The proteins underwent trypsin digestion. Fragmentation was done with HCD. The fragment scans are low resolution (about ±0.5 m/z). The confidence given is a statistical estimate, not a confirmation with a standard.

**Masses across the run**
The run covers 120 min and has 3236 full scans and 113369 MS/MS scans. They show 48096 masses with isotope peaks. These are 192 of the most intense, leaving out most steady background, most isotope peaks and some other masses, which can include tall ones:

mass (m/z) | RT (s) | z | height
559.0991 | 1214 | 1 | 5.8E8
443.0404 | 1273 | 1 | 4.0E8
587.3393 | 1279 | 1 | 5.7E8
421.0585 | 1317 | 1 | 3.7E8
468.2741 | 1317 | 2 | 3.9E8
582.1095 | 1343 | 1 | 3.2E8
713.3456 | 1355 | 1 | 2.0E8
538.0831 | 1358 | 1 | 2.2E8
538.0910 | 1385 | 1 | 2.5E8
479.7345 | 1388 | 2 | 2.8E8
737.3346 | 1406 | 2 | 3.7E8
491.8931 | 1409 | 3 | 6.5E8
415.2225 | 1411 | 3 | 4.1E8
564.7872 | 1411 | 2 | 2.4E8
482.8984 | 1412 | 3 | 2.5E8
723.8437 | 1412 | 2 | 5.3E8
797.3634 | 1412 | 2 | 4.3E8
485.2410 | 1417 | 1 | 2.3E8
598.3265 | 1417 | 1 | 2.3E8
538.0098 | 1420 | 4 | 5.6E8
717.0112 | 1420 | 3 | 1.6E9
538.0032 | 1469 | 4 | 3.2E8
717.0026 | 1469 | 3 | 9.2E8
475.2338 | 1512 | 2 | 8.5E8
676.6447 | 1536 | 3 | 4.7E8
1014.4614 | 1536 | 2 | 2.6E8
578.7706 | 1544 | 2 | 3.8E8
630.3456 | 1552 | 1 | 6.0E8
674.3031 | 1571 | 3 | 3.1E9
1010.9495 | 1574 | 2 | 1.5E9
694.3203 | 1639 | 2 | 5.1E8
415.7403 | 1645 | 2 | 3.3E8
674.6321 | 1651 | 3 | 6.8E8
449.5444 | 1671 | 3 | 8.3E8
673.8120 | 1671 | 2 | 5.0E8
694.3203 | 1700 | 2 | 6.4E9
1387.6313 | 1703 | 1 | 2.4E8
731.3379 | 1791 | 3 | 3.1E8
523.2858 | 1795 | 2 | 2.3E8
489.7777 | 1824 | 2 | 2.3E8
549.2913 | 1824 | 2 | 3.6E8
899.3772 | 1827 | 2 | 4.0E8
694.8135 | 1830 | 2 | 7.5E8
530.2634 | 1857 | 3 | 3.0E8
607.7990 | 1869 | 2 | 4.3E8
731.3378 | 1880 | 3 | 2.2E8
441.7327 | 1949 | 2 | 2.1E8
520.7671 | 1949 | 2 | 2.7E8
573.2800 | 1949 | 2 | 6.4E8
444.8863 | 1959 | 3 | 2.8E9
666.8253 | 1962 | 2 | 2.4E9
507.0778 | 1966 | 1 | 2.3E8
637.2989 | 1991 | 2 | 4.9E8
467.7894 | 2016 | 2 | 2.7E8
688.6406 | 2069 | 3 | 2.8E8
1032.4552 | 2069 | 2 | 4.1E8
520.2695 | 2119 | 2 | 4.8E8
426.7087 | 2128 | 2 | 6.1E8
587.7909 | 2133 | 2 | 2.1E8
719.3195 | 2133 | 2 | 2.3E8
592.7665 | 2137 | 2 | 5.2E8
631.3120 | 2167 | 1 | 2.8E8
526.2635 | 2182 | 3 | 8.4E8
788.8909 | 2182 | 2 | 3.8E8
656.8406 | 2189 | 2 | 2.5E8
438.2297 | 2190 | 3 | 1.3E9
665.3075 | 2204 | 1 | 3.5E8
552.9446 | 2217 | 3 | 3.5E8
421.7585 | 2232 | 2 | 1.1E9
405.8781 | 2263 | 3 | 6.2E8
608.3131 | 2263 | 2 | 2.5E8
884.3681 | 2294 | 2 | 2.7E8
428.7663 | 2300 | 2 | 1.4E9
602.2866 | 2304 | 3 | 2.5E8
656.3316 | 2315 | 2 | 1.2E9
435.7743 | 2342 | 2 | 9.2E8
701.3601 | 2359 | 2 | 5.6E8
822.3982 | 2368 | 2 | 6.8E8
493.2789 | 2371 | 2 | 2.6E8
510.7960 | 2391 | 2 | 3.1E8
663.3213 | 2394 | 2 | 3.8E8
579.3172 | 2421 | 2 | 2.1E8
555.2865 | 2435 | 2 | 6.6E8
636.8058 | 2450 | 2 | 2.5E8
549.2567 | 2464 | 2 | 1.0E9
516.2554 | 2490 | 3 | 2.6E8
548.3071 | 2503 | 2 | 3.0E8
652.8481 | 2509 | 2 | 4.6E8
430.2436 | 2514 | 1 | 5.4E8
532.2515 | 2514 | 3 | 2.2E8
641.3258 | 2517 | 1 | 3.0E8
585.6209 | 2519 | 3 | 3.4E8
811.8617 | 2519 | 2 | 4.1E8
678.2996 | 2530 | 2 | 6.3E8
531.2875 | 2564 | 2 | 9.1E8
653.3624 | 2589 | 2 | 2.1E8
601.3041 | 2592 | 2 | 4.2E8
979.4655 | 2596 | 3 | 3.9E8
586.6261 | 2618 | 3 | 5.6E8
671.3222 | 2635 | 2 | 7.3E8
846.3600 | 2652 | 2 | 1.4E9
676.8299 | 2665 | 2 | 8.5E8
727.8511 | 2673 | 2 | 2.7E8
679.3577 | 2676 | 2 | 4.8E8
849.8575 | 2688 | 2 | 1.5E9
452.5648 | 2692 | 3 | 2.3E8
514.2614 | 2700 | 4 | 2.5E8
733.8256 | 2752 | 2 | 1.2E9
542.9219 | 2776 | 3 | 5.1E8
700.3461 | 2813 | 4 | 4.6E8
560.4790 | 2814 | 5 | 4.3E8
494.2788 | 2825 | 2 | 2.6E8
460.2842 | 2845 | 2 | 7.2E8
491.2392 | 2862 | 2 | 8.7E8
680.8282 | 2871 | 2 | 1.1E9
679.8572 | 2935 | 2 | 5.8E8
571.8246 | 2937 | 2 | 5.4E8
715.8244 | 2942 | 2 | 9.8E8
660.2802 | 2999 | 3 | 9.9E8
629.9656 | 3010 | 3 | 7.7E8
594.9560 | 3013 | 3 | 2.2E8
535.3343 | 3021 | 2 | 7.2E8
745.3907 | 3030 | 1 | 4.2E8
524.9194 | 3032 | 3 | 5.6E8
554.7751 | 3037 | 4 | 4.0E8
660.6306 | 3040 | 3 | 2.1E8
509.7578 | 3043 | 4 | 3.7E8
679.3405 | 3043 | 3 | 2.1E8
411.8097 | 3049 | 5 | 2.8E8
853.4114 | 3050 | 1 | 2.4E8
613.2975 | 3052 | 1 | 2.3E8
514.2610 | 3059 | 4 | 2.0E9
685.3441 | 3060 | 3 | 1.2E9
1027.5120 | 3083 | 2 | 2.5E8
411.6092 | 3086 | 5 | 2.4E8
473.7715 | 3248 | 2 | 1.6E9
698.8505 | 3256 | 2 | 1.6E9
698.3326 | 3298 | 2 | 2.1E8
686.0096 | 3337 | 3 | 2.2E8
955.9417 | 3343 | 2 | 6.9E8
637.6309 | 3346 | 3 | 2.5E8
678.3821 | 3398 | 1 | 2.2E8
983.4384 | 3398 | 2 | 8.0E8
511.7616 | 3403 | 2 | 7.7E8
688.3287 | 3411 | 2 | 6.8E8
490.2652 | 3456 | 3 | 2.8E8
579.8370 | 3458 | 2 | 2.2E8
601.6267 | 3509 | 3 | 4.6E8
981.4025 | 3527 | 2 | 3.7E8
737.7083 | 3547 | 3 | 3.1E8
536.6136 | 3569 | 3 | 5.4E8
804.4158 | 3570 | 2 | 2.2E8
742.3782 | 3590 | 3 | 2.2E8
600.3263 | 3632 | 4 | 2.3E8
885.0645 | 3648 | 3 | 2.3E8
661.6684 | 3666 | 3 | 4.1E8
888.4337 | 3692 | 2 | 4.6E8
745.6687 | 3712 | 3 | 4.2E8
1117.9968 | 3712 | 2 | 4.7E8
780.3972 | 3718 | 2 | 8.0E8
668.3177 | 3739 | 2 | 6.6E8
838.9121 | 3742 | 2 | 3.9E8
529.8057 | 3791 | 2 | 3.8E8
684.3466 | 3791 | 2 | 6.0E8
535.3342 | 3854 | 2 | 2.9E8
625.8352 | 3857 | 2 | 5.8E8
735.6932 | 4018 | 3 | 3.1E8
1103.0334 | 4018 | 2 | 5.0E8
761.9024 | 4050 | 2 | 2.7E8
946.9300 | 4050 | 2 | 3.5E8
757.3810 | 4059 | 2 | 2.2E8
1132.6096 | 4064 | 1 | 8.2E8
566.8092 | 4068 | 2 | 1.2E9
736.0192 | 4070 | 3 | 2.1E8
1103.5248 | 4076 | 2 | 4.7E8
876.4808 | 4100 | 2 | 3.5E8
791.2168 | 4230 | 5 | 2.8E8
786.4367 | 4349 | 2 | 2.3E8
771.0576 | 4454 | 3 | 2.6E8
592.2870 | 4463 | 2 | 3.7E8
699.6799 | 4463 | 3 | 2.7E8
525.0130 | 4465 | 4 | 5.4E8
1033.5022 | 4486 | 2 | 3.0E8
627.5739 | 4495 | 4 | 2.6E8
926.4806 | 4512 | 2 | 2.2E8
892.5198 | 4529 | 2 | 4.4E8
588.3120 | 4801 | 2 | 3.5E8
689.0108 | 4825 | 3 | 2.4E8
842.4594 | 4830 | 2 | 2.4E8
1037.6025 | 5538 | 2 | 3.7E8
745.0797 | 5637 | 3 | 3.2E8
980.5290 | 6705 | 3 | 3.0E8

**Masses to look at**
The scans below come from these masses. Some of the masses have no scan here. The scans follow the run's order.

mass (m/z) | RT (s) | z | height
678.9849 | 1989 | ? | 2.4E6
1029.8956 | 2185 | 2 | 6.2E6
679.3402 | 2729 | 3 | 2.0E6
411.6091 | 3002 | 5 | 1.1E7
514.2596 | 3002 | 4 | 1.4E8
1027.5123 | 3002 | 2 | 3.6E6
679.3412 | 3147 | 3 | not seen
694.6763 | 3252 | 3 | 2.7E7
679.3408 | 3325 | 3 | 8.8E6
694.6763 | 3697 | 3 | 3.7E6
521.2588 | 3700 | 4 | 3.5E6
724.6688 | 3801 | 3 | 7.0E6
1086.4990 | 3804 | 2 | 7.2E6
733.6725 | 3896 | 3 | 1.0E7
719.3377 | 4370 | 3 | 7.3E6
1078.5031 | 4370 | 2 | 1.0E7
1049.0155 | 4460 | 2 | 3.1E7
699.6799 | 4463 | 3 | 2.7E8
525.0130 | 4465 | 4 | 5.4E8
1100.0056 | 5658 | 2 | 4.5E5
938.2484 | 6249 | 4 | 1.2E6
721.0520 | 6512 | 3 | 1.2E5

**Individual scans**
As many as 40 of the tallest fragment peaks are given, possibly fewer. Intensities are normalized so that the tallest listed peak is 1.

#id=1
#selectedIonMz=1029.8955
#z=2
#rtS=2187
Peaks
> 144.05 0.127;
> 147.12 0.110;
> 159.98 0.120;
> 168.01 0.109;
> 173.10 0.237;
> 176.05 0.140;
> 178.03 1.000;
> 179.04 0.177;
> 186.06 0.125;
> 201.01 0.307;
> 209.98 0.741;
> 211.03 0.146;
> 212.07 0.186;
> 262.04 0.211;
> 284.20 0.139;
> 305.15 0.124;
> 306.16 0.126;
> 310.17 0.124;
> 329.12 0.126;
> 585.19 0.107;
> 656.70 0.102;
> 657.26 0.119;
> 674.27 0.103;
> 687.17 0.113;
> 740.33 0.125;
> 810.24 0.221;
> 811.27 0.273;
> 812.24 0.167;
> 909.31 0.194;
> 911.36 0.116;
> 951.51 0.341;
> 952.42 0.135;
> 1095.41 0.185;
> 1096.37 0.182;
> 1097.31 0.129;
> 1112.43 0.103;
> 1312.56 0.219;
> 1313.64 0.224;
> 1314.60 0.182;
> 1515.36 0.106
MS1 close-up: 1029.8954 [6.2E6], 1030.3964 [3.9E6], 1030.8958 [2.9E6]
Proposed peptide: VTGQC(cam)C(cam)EEWVC(cam)DDDSAK
P(correct): 90%
Peak labels: 147.12 -> y1 | 173.10 -> a2 | 201.01 -> b2 | 305.15 -> y3 | 810.24 -> y7 | 909.31 -> y8 | 1095.41 -> y9

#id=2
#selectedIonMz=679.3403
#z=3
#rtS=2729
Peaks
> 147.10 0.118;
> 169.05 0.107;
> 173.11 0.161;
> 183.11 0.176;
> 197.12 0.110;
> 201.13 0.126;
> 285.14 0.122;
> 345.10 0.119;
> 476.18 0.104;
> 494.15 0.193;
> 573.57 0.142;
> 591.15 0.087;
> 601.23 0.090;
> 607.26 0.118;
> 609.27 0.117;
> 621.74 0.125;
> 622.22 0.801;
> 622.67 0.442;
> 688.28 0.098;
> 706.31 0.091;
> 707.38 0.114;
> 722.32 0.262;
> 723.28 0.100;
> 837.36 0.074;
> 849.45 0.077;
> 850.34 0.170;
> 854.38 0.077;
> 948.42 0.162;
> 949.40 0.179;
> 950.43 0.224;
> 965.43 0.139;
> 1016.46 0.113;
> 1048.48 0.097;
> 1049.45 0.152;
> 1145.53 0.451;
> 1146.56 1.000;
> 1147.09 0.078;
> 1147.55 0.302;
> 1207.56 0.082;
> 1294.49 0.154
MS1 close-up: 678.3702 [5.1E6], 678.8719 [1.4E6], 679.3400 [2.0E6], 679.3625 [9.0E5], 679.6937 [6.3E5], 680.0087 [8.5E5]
Proposed peptide: LSQEFHSLEDKLDLD(-h2o)HK
P(correct): 80%
Competing matches: LSQEFHSLEDKLD(-h2o)LDHK, probability 5%
The site of the modification is ambiguous.
Peak labels for the leading candidate: 147.10 -> y1 | 173.11 -> a2 | 183.11 -> b2-H2O | 201.13 -> b2 | 476.18 -> y4-H2O | 494.15 -> y4 | 591.15 -> y5-H2O | 609.27 -> y5 | 707.38 -> y12-H2O^2 | 722.32 -> y6 | 723.28 -> y6 iso1 | 850.34 -> y7 | 854.38 -> y14^2 | 948.42 -> y8-NH3 | 965.43 -> y8 | 1207.56 -> y10 | 1294.49 -> y11

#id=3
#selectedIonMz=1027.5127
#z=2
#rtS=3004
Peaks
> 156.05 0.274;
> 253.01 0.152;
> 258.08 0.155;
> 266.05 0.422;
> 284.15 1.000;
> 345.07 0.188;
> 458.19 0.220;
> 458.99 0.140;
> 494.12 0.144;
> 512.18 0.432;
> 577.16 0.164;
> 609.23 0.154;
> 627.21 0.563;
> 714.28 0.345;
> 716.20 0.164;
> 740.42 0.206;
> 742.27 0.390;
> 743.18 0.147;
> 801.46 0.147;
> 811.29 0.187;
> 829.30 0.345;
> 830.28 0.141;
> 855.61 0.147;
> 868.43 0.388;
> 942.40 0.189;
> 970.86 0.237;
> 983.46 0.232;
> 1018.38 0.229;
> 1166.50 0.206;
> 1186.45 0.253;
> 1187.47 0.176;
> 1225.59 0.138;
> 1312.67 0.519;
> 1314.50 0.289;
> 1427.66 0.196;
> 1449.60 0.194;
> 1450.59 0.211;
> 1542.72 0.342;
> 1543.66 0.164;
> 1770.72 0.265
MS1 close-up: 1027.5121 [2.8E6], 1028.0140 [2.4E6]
Proposed peptide: LSQEFHSLEDKLDLDHK
P(correct): 99%
Peak labels: 266.05 -> y2-H2O | 284.15 -> y2 | 458.19 -> b4 | 494.12 -> y4-H2O | 512.18 -> y4 | 577.16 -> a5 | 609.23 -> y5-H2O | 627.21 -> y5 | 714.28 -> a6 or b12^2 | 740.42 -> y6 | 742.27 -> b6 | 743.18 -> b6 iso1 | 801.46 -> a7 | 811.29 -> b7-H2O | 829.30 -> b7 | 830.28 -> b7 iso1 | 868.43 -> y7 | 942.40 -> b8 | 970.86 -> y16^2 | 983.46 -> y8 | 1018.38 -> precursor-H2O^2 | 1186.45 -> b10 | 1187.47 -> b10 iso1 | 1225.59 -> y10 | 1312.67 -> y11 | 1314.50 -> b11 | 1427.66 -> b12 | 1449.60 -> y12 | 1450.59 -> y12 iso1 | 1542.72 -> b13 | 1543.66 -> b13 iso1 | 1770.72 -> b15

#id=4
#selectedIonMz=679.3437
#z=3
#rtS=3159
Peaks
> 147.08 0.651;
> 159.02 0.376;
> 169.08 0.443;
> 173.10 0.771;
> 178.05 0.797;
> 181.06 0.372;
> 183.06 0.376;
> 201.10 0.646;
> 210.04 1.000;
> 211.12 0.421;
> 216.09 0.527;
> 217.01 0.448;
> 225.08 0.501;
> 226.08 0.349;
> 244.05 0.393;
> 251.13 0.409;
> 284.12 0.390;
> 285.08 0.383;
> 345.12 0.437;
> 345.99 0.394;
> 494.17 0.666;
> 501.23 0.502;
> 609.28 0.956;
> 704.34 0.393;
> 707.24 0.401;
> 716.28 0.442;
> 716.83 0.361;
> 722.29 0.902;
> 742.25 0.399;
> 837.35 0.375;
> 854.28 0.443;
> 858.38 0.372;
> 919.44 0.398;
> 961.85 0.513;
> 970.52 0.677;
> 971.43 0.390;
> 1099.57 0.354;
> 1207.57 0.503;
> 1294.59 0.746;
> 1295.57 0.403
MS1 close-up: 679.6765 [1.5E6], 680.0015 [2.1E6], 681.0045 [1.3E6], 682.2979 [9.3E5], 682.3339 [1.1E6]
Relative to scan 3, this peptide measures about 18.00 Da lighter. The peaks in common include that scan's b6 and y2. Shifted by that mass: that scan's y4 to 494.17, y5 to 609.28, y6 to 722.29, y10 to 1207.57, y11 to 1294.59.
Proposed peptide: LSQEFHSLEDKLDLD(-h2o)HK
P(correct): 80%
Competing matches: LSQEFHSLEDKLD(-h2o)LDHK, probability 5%
The site of the modification is ambiguous.
Peak labels for the leading candidate: 147.08 -> y1 | 173.10 -> a2 | 183.06 -> b2-H2O | 201.10 -> b2 | 284.12 -> y2 | 494.17 -> y4 | 609.28 -> y5 | 716.28 -> y12^2 | 722.29 -> y6 | 742.25 -> b6 | 854.28 -> y14^2 | 961.85 -> y16^2 | 1207.57 -> y10 | 1294.59 -> y11 | 1295.57 -> y11 iso1

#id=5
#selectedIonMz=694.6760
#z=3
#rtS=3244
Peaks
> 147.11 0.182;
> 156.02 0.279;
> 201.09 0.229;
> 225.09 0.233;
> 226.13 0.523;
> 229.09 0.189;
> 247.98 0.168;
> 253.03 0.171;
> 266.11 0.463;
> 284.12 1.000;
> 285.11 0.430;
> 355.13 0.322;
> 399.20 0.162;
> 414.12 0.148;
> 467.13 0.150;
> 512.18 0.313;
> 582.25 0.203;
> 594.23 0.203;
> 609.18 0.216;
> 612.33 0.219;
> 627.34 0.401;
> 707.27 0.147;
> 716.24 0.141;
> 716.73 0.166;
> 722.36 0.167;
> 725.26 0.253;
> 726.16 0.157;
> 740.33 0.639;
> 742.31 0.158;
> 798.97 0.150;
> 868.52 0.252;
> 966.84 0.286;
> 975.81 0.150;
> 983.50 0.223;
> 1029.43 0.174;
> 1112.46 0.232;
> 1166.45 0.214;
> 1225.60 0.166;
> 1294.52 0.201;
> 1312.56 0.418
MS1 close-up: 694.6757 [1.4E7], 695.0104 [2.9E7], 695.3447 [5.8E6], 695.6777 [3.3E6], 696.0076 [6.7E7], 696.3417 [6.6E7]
Compared with scan 3, the neutral mass is about 28.00 Da heavier. Shared peaks include that scan's y2, y4, y5, y6, y7, y8, y10 and y11.
Proposed peptide: LS(fo)QEFHSLEDKLDLDHK
P(correct): 80%
Peak labels: 147.11 -> y1 | 201.09 -> a2 | 229.09 -> b2 | 266.11 -> y2-H2O | 284.12 -> y2 | 399.20 -> y3 | 512.18 -> y4 | 609.18 -> y5-H2O | 627.34 -> y5 | 722.36 -> y6-H2O | 725.26 -> y12^2 | 740.33 -> y6 | 742.31 -> a6 | 798.97 -> y13^2 | 868.52 -> y7 | 983.50 -> y8 | 1112.46 -> y9 | 1225.60 -> y10 | 1312.56 -> y11

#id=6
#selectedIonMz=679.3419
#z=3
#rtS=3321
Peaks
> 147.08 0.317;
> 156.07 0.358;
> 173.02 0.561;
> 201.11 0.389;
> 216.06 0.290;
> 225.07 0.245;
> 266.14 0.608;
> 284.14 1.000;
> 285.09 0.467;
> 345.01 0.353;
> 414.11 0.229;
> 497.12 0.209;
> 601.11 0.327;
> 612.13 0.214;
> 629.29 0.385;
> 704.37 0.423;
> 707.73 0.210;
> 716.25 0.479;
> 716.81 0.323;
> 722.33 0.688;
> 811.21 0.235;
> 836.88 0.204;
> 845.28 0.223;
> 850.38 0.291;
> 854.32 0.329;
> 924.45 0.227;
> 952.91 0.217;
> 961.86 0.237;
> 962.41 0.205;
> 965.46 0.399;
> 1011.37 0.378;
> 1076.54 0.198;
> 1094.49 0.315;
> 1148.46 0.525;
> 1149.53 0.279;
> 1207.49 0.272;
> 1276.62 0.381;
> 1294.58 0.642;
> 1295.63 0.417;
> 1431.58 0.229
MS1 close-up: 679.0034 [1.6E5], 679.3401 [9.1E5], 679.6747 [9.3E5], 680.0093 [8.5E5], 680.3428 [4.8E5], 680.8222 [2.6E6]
Proposed peptide: LSQEFHSLEDKLD(-h2o)LDHK
P(correct): 45%
Competing matches: LSQEFHSLEDKLDLD(-h2o)HK, probability 40%
The site of the modification is ambiguous.
Peak labels for the leading candidate: 147.08 -> y1 | 173.02 -> a2 | 201.11 -> b2 | 266.14 -> y2-H2O | 284.14 -> y2 | 704.37 -> y6-H2O | 707.73 -> y12-NH3^2 or y12-H2O^2 | 716.25 -> y12^2 | 722.33 -> y6 | 845.28 -> y14-H2O^2 | 850.38 -> y7 | 854.32 -> y14^2 | 924.45 -> b8-H2O | 952.91 -> y16-H2O^2 | 961.86 -> y16^2 | 965.46 -> y8 | 1076.54 -> y9-H2O | 1094.49 -> y9 | 1207.49 -> y10 | 1294.58 -> y11 | 1295.63 -> y11 iso1 | 1431.58 -> y12

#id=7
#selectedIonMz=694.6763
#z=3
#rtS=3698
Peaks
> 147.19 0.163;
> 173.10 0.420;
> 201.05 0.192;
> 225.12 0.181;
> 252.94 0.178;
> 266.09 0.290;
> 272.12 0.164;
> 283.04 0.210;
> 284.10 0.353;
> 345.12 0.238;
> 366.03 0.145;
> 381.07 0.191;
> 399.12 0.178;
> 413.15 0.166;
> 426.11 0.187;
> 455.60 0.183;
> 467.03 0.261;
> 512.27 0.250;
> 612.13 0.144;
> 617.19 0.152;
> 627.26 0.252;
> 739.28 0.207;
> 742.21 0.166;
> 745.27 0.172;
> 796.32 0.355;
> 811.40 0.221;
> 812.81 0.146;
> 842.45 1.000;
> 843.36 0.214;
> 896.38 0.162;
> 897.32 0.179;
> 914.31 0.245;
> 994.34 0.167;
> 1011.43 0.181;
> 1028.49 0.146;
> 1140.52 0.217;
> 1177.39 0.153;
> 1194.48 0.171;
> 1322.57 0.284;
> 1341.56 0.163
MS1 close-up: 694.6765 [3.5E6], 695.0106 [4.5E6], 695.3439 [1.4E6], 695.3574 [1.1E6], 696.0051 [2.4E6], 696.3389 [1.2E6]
Compared with scan 3, the neutral mass is about 28.00 Da heavier. Recurring here: scan 3's b6, y2, y4 and y5. Shifted by that mass: scan 3's y7 to 896.38, y8 to 1011.43.
Proposed peptide: LSQEFHSLEDK(fo)LDLDHK
P(correct): 85%
Peak labels: 147.19 -> y1 | 173.10 -> a2 | 201.05 -> b2 | 266.09 -> y2-H2O | 284.10 -> y2 | 381.07 -> y9^3 or y3-H2O | 399.12 -> y3 | 512.27 -> y4 | 627.26 -> y5 | 739.28 -> y12^2 | 742.21 -> b6 | 811.40 -> b7-H2O | 812.81 -> y13^2 | 842.45 -> b14^2 | 896.38 -> y7 | 1011.43 -> y8 | 1140.52 -> y9 | 1322.57 -> y11-H2O

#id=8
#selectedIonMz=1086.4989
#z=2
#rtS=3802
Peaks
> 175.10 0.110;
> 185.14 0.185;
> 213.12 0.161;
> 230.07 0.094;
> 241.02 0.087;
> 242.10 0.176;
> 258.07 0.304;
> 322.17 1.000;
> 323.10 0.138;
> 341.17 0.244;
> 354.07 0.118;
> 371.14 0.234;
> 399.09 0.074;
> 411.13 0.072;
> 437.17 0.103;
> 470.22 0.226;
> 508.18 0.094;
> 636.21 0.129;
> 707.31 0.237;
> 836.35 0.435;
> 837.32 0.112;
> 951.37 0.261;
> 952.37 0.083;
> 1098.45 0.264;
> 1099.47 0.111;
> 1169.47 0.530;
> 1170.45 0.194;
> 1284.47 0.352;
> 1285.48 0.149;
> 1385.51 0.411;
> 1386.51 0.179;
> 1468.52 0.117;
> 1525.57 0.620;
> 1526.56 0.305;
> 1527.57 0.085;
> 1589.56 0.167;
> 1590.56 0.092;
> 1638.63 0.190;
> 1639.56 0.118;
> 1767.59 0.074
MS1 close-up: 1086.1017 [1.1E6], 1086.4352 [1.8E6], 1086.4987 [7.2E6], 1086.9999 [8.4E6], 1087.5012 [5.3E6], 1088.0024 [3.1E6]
Proposed peptide: VLQELGM(ox)TDAFDEAQADFR
P(correct): 99%
Peak labels: 175.10 -> y1 | 185.14 -> a2 | 213.12 -> b2 | 322.17 -> y2 | 341.17 -> b3 | 437.17 -> y3 | 470.22 -> b4 | 508.18 -> y4 | 636.21 -> y5 | 707.31 -> y6 | 836.35 -> y7 | 837.32 -> y7 iso1 | 951.37 -> y8 | 952.37 -> y8 iso1 | 1098.45 -> y9 | 1099.47 -> y9 iso1 | 1169.47 -> y10 | 1170.45 -> y10 iso1 | 1284.47 -> y11 | 1285.48 -> y11 iso1 | 1385.51 -> y12 | 1386.51 -> y12 iso1 | 1589.56 -> y14 | 1590.56 -> y14 iso1

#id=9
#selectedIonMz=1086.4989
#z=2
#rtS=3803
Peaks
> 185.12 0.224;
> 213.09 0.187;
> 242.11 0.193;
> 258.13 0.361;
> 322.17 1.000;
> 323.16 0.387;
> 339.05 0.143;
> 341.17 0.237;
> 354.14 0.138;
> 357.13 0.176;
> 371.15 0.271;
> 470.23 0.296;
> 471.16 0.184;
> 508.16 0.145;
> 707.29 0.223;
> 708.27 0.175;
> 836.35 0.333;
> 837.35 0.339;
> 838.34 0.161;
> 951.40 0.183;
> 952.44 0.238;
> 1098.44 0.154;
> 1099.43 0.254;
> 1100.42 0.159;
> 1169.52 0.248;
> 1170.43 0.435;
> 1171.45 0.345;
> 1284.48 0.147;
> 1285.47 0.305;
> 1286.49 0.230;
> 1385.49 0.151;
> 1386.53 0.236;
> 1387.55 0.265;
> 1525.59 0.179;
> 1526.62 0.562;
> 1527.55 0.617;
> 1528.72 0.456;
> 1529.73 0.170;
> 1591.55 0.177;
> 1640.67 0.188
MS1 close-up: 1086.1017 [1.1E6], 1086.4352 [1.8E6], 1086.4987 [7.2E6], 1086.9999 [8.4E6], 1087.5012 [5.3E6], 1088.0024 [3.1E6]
Same precursor as scan 8 and at about the same time. Shared peaks include scan 8's y4, y6, y7, y8, y9, y10, y11 and y12.
Proposed peptide: VLQELGM(ox)TDAFDEAQADFR
P(correct): 99%
Peak labels: 185.12 -> a2 | 213.09 -> b2 | 322.17 -> y2 | 341.17 -> b3 | 470.23 -> b4 | 508.16 -> y4 | 707.29 -> y6 | 836.35 -> y7 | 951.40 -> y8 | 1098.44 -> y9 | 1169.52 -> y10 | 1284.48 -> y11 | 1385.49 -> y12

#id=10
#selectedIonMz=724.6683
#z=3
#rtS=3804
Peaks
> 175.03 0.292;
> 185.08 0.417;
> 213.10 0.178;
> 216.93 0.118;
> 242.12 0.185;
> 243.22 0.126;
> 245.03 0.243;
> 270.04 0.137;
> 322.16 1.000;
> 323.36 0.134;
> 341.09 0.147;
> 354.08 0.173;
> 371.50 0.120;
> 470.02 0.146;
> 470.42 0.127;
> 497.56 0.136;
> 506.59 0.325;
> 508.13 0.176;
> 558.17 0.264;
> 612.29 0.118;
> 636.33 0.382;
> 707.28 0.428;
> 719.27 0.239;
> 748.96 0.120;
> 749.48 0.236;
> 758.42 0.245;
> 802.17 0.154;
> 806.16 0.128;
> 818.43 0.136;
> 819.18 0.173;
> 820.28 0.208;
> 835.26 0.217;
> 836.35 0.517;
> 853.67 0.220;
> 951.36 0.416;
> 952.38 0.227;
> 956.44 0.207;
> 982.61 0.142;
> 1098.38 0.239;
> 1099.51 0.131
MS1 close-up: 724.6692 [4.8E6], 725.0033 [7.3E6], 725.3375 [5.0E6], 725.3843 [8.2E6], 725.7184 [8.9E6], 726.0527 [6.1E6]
The same neutral mass as scan 8, at another charge and at about the same time. Shared peaks include that scan's y1, y2, y4, y5, y6, y7, y8 and y9.
Proposed peptide: VLQELGM(ox)TDAFDEAQADFR
P(correct): 99%
Peak labels: 175.03 -> y1 | 185.08 -> a2 | 213.10 -> b2 | 322.16 -> y2 | 341.09 -> b3 | 354.08 -> y6^2 | 508.13 -> y4 | 612.29 -> a6 | 636.33 -> y5 | 707.28 -> y6 | 818.43 -> y7-H2O | 836.35 -> y7 | 951.36 -> y8 | 952.38 -> y8 iso1 | 1098.38 -> y9 | 1099.51 -> y9 iso1

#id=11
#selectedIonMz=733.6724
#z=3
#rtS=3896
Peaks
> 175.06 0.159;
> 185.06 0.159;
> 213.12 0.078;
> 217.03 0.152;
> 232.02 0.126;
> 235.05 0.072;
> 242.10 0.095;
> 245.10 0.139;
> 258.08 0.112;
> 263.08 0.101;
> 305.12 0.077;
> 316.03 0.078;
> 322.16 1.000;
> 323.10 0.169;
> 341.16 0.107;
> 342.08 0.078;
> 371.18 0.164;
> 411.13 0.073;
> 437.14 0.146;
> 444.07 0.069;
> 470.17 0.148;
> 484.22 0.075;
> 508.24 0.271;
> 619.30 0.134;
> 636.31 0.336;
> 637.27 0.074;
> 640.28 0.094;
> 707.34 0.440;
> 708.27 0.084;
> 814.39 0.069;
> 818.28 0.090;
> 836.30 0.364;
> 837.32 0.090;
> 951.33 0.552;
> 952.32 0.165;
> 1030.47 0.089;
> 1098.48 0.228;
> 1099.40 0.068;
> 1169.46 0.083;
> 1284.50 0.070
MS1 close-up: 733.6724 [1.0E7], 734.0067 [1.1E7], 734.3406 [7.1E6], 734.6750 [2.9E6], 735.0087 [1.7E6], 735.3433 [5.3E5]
Proposed peptide: no confident match

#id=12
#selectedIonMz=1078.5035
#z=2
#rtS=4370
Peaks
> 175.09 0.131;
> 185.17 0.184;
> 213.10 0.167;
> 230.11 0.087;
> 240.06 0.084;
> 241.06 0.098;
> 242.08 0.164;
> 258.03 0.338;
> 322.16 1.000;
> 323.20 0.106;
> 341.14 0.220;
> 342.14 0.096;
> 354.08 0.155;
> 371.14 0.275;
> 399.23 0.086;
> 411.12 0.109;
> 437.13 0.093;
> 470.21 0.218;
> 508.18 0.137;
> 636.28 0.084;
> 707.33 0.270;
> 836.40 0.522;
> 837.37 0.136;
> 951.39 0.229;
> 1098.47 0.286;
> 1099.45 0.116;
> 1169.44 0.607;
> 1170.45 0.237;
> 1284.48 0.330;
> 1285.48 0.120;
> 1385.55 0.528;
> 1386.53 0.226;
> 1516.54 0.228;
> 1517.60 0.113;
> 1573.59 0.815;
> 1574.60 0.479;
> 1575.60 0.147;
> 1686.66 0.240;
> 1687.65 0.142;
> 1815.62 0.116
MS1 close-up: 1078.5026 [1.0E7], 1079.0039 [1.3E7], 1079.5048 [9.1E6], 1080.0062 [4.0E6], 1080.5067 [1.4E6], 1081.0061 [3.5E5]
Compared with scan 10, this peptide measures about 15.99 Da lighter. Recurring here: that scan's y1, y2, y4, y5, y6, y7, y8 and y9.
Proposed peptide: VLQELGMTDAFDEAQADFR
P(correct): 99%
Peak labels: 175.09 -> y1 | 185.17 -> a2 | 213.10 -> b2 | 322.16 -> y2 | 341.14 -> b3 | 437.13 -> y3 | 470.21 -> b4 | 508.18 -> y4 | 636.28 -> y5 | 707.33 -> y6 | 836.40 -> y7 | 837.37 -> y7 iso1 | 951.39 -> y8 | 1098.47 -> y9 | 1099.45 -> y9 iso1 | 1169.44 -> y10 | 1170.45 -> y10 iso1 | 1284.48 -> y11 | 1285.48 -> y11 iso1 | 1385.55 -> y12 | 1386.53 -> y12 iso1 | 1516.54 -> y13 | 1517.60 -> y13 iso1 | 1573.59 -> y14 | 1574.60 -> y14 iso1 | 1686.66 -> y15 | 1687.65 -> y15 iso1 | 1815.62 -> y16

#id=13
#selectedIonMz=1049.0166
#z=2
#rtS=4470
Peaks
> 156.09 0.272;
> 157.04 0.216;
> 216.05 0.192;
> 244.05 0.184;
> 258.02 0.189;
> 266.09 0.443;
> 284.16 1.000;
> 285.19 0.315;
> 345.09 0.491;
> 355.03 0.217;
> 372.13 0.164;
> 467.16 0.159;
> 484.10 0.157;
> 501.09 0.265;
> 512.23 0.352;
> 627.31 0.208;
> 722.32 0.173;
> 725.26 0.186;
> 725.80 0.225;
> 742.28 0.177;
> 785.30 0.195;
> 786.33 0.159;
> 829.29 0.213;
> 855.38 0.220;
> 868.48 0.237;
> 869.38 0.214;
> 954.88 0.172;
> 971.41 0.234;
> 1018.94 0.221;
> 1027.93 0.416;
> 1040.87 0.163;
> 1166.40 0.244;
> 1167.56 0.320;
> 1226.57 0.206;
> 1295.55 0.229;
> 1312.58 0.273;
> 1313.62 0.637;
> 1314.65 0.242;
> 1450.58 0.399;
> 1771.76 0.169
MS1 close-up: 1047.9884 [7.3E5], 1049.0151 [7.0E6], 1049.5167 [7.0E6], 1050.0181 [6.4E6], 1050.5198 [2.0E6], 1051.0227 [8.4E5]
Relative to scan 3, the neutral mass is about 43.01 Da heavier. Shared peaks include scan 3's y2, y4, y5, y7 and y11. Shifted by that mass: that scan's b4 to 501.09, b6 to 785.30.
Proposed peptide: (carb)-LSQEFHSLEDKLDLDHK
P(correct): 85%
Peak labels: 157.04 -> b1 | 216.05 -> a2 | 244.05 -> b2 | 266.09 -> y2-H2O | 284.16 -> y2 | 355.03 -> b3-NH3 | 372.13 -> b3 | 484.10 -> b4-NH3 | 501.09 -> b4 | 512.23 -> y4 | 627.31 -> y5 | 722.32 -> y6-H2O | 725.80 -> y12^2 | 785.30 -> b6 | 855.38 -> b7-NH3 | 868.48 -> y7 | 971.41 -> y16^2 | 1295.55 -> y11-NH3 | 1312.58 -> y11

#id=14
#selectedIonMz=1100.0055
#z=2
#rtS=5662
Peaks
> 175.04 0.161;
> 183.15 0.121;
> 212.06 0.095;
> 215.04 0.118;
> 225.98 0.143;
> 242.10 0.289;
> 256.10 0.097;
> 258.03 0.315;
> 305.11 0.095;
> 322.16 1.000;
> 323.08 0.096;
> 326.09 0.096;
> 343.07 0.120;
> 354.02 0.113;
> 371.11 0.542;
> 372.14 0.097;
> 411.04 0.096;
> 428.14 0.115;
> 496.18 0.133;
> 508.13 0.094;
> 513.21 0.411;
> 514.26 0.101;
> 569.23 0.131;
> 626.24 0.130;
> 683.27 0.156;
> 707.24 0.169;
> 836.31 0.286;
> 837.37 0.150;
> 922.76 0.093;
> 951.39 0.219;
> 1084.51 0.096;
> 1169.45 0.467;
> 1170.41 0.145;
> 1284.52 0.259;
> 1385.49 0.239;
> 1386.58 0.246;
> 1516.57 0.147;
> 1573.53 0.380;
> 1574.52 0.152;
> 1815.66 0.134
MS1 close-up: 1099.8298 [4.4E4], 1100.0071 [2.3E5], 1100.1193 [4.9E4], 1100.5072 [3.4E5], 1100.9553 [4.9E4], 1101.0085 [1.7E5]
Compared with scan 12, this peptide measures about 43.00 Da heavier. Shared peaks include scan 12's y7, y8, y10, y11, y12, y13, y14 and y16. Shifted by that mass: that scan's b2 to 256.10, b4 to 513.21.
Proposed peptide: (carb)-VLQELGMTDAFDEAQADFR
P(correct): 80%
Peak labels: 175.04 -> y1 | 256.10 -> b2 | 305.11 -> y2-NH3 | 322.16 -> y2 | 496.18 -> b4-NH3 | 508.13 -> y4 | 513.21 -> b4 | 514.26 -> b4 iso1 | 626.24 -> b5 | 683.27 -> b6 | 707.24 -> y6 | 836.31 -> y7 | 837.37 -> y7 iso1 | 951.39 -> y8 | 1084.51 -> b10-NH3 | 1169.45 -> y10 | 1170.41 -> y10 iso1 | 1284.52 -> y11 | 1385.49 -> y12 | 1386.58 -> y12 iso1 | 1516.57 -> y13 | 1573.53 -> y14 | 1574.52 -> y14 iso1 | 1815.66 -> y16

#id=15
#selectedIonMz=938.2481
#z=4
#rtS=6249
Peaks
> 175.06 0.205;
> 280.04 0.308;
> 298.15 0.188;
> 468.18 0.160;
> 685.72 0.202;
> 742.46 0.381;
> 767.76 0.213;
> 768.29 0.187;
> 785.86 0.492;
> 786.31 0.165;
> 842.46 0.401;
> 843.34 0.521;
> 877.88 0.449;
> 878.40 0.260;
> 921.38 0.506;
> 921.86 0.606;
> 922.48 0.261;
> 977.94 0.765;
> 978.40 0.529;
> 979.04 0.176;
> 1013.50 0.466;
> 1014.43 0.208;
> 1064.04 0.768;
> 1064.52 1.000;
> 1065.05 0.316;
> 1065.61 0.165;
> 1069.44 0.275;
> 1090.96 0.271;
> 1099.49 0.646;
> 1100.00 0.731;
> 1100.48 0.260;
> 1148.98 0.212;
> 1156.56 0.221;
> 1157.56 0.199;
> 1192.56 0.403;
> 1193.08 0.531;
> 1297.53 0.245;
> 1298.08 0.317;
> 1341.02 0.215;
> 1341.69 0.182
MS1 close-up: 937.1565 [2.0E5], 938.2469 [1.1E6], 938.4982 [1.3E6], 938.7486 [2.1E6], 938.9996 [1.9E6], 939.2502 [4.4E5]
Proposed peptide: SGESPTANVLLSPLSVATALSALSLGAEQRTESSIHR
P(correct): 90%
Peak labels: 175.06 -> y1 | 685.72 -> y12^2 | 742.46 -> y13^2 | 785.86 -> y14^2 | 842.46 -> y15^2 | 843.34 -> b9 | 877.88 -> y16^2 | 921.38 -> y17^2 | 977.94 -> y18^2 | 1013.50 -> y19^2 | 1064.52 -> y20^2 | 1069.44 -> b11 | 1090.96 -> b23^2 or y21-H2O^2 | 1100.00 -> y21^2 | 1148.98 -> y22^2 | 1156.56 -> b12 | 1157.56 -> b12 iso1 | 1193.08 -> y23^2 | 1298.08 -> y25^2 | 1341.02 -> y26^2

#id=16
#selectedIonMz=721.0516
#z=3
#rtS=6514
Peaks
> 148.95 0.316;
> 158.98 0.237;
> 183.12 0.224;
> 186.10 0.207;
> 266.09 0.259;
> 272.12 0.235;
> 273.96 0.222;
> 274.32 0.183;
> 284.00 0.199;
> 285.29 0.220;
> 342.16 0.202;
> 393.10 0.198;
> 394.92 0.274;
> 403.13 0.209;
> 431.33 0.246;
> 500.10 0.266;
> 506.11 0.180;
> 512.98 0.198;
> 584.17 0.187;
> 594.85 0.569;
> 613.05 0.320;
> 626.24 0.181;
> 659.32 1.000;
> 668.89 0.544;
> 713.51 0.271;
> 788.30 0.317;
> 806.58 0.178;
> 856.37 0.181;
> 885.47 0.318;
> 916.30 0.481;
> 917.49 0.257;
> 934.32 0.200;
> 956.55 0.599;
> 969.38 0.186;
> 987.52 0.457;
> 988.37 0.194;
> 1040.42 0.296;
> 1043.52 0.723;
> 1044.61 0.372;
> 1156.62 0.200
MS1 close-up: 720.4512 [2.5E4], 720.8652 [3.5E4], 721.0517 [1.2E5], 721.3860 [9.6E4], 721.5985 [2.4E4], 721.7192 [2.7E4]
Proposed peptide: M(ox)SGSKLE(cam)QAISALIDLFHK
P(correct): 60%
Competing matches: M(ox)SGSK(cam)LEQAISALIDLFHK, probability 10%
The site of the modification is ambiguous.
Peak labels for the leading candidate: 266.09 -> y2-H2O | 273.96 -> b3-H2O | 284.00 -> y2 | 431.33 -> y3 | 659.32 -> y5 | 788.30 -> b7-H2O | 885.47 -> y7 | 916.30 -> b8-H2O | 917.49 -> b8-H2O iso1 | 934.32 -> b8 | 956.55 -> y8 | 1043.52 -> y9 | 1044.61 -> y9 iso1 | 1156.62 -> y10

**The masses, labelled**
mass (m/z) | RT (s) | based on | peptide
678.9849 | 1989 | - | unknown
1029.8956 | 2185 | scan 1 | VTGQC(cam)C(cam)EEWVC(cam)DDDSAK
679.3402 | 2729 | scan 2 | LSQEFHSLEDKLDLD(-h2o)HK (site uncertain)
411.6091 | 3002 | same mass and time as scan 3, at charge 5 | LSQEFHSLEDKLDLDHK
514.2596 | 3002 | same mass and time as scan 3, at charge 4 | LSQEFHSLEDKLDLDHK
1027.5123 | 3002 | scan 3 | LSQEFHSLEDKLDLDHK
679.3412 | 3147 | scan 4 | LSQEFHSLEDKLDLD(-h2o)HK (site uncertain)
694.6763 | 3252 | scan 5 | LS(fo)QEFHSLEDKLDLDHK (uncertain)
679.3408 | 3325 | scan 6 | LSQEFHSLEDKLD(-h2o)LDHK (site uncertain)
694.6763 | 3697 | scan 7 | LSQEFHSLEDK(fo)LDLDHK
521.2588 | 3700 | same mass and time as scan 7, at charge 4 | LSQEFHSLEDK(fo)LDLDHK
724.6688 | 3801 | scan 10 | VLQELGM(ox)TDAFDEAQADFR
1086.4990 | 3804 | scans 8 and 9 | VLQELGM(ox)TDAFDEAQADFR
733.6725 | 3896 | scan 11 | unknown
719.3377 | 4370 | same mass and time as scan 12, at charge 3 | VLQELGMTDAFDEAQADFR
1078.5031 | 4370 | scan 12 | VLQELGMTDAFDEAQADFR
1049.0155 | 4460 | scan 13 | (carb)-LSQEFHSLEDKLDLDHK
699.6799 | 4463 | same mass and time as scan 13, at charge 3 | (carb)-LSQEFHSLEDKLDLDHK
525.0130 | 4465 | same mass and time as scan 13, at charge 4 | (carb)-LSQEFHSLEDKLDLDHK
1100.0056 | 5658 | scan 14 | (carb)-VLQELGMTDAFDEAQADFR (uncertain)
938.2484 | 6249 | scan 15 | SGESPTANVLLSPLSVATALSALSLGAEQRTESSIHR
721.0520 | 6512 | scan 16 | M(ox)SGSKLE(cam)QAISALIDLFHK (uncertain)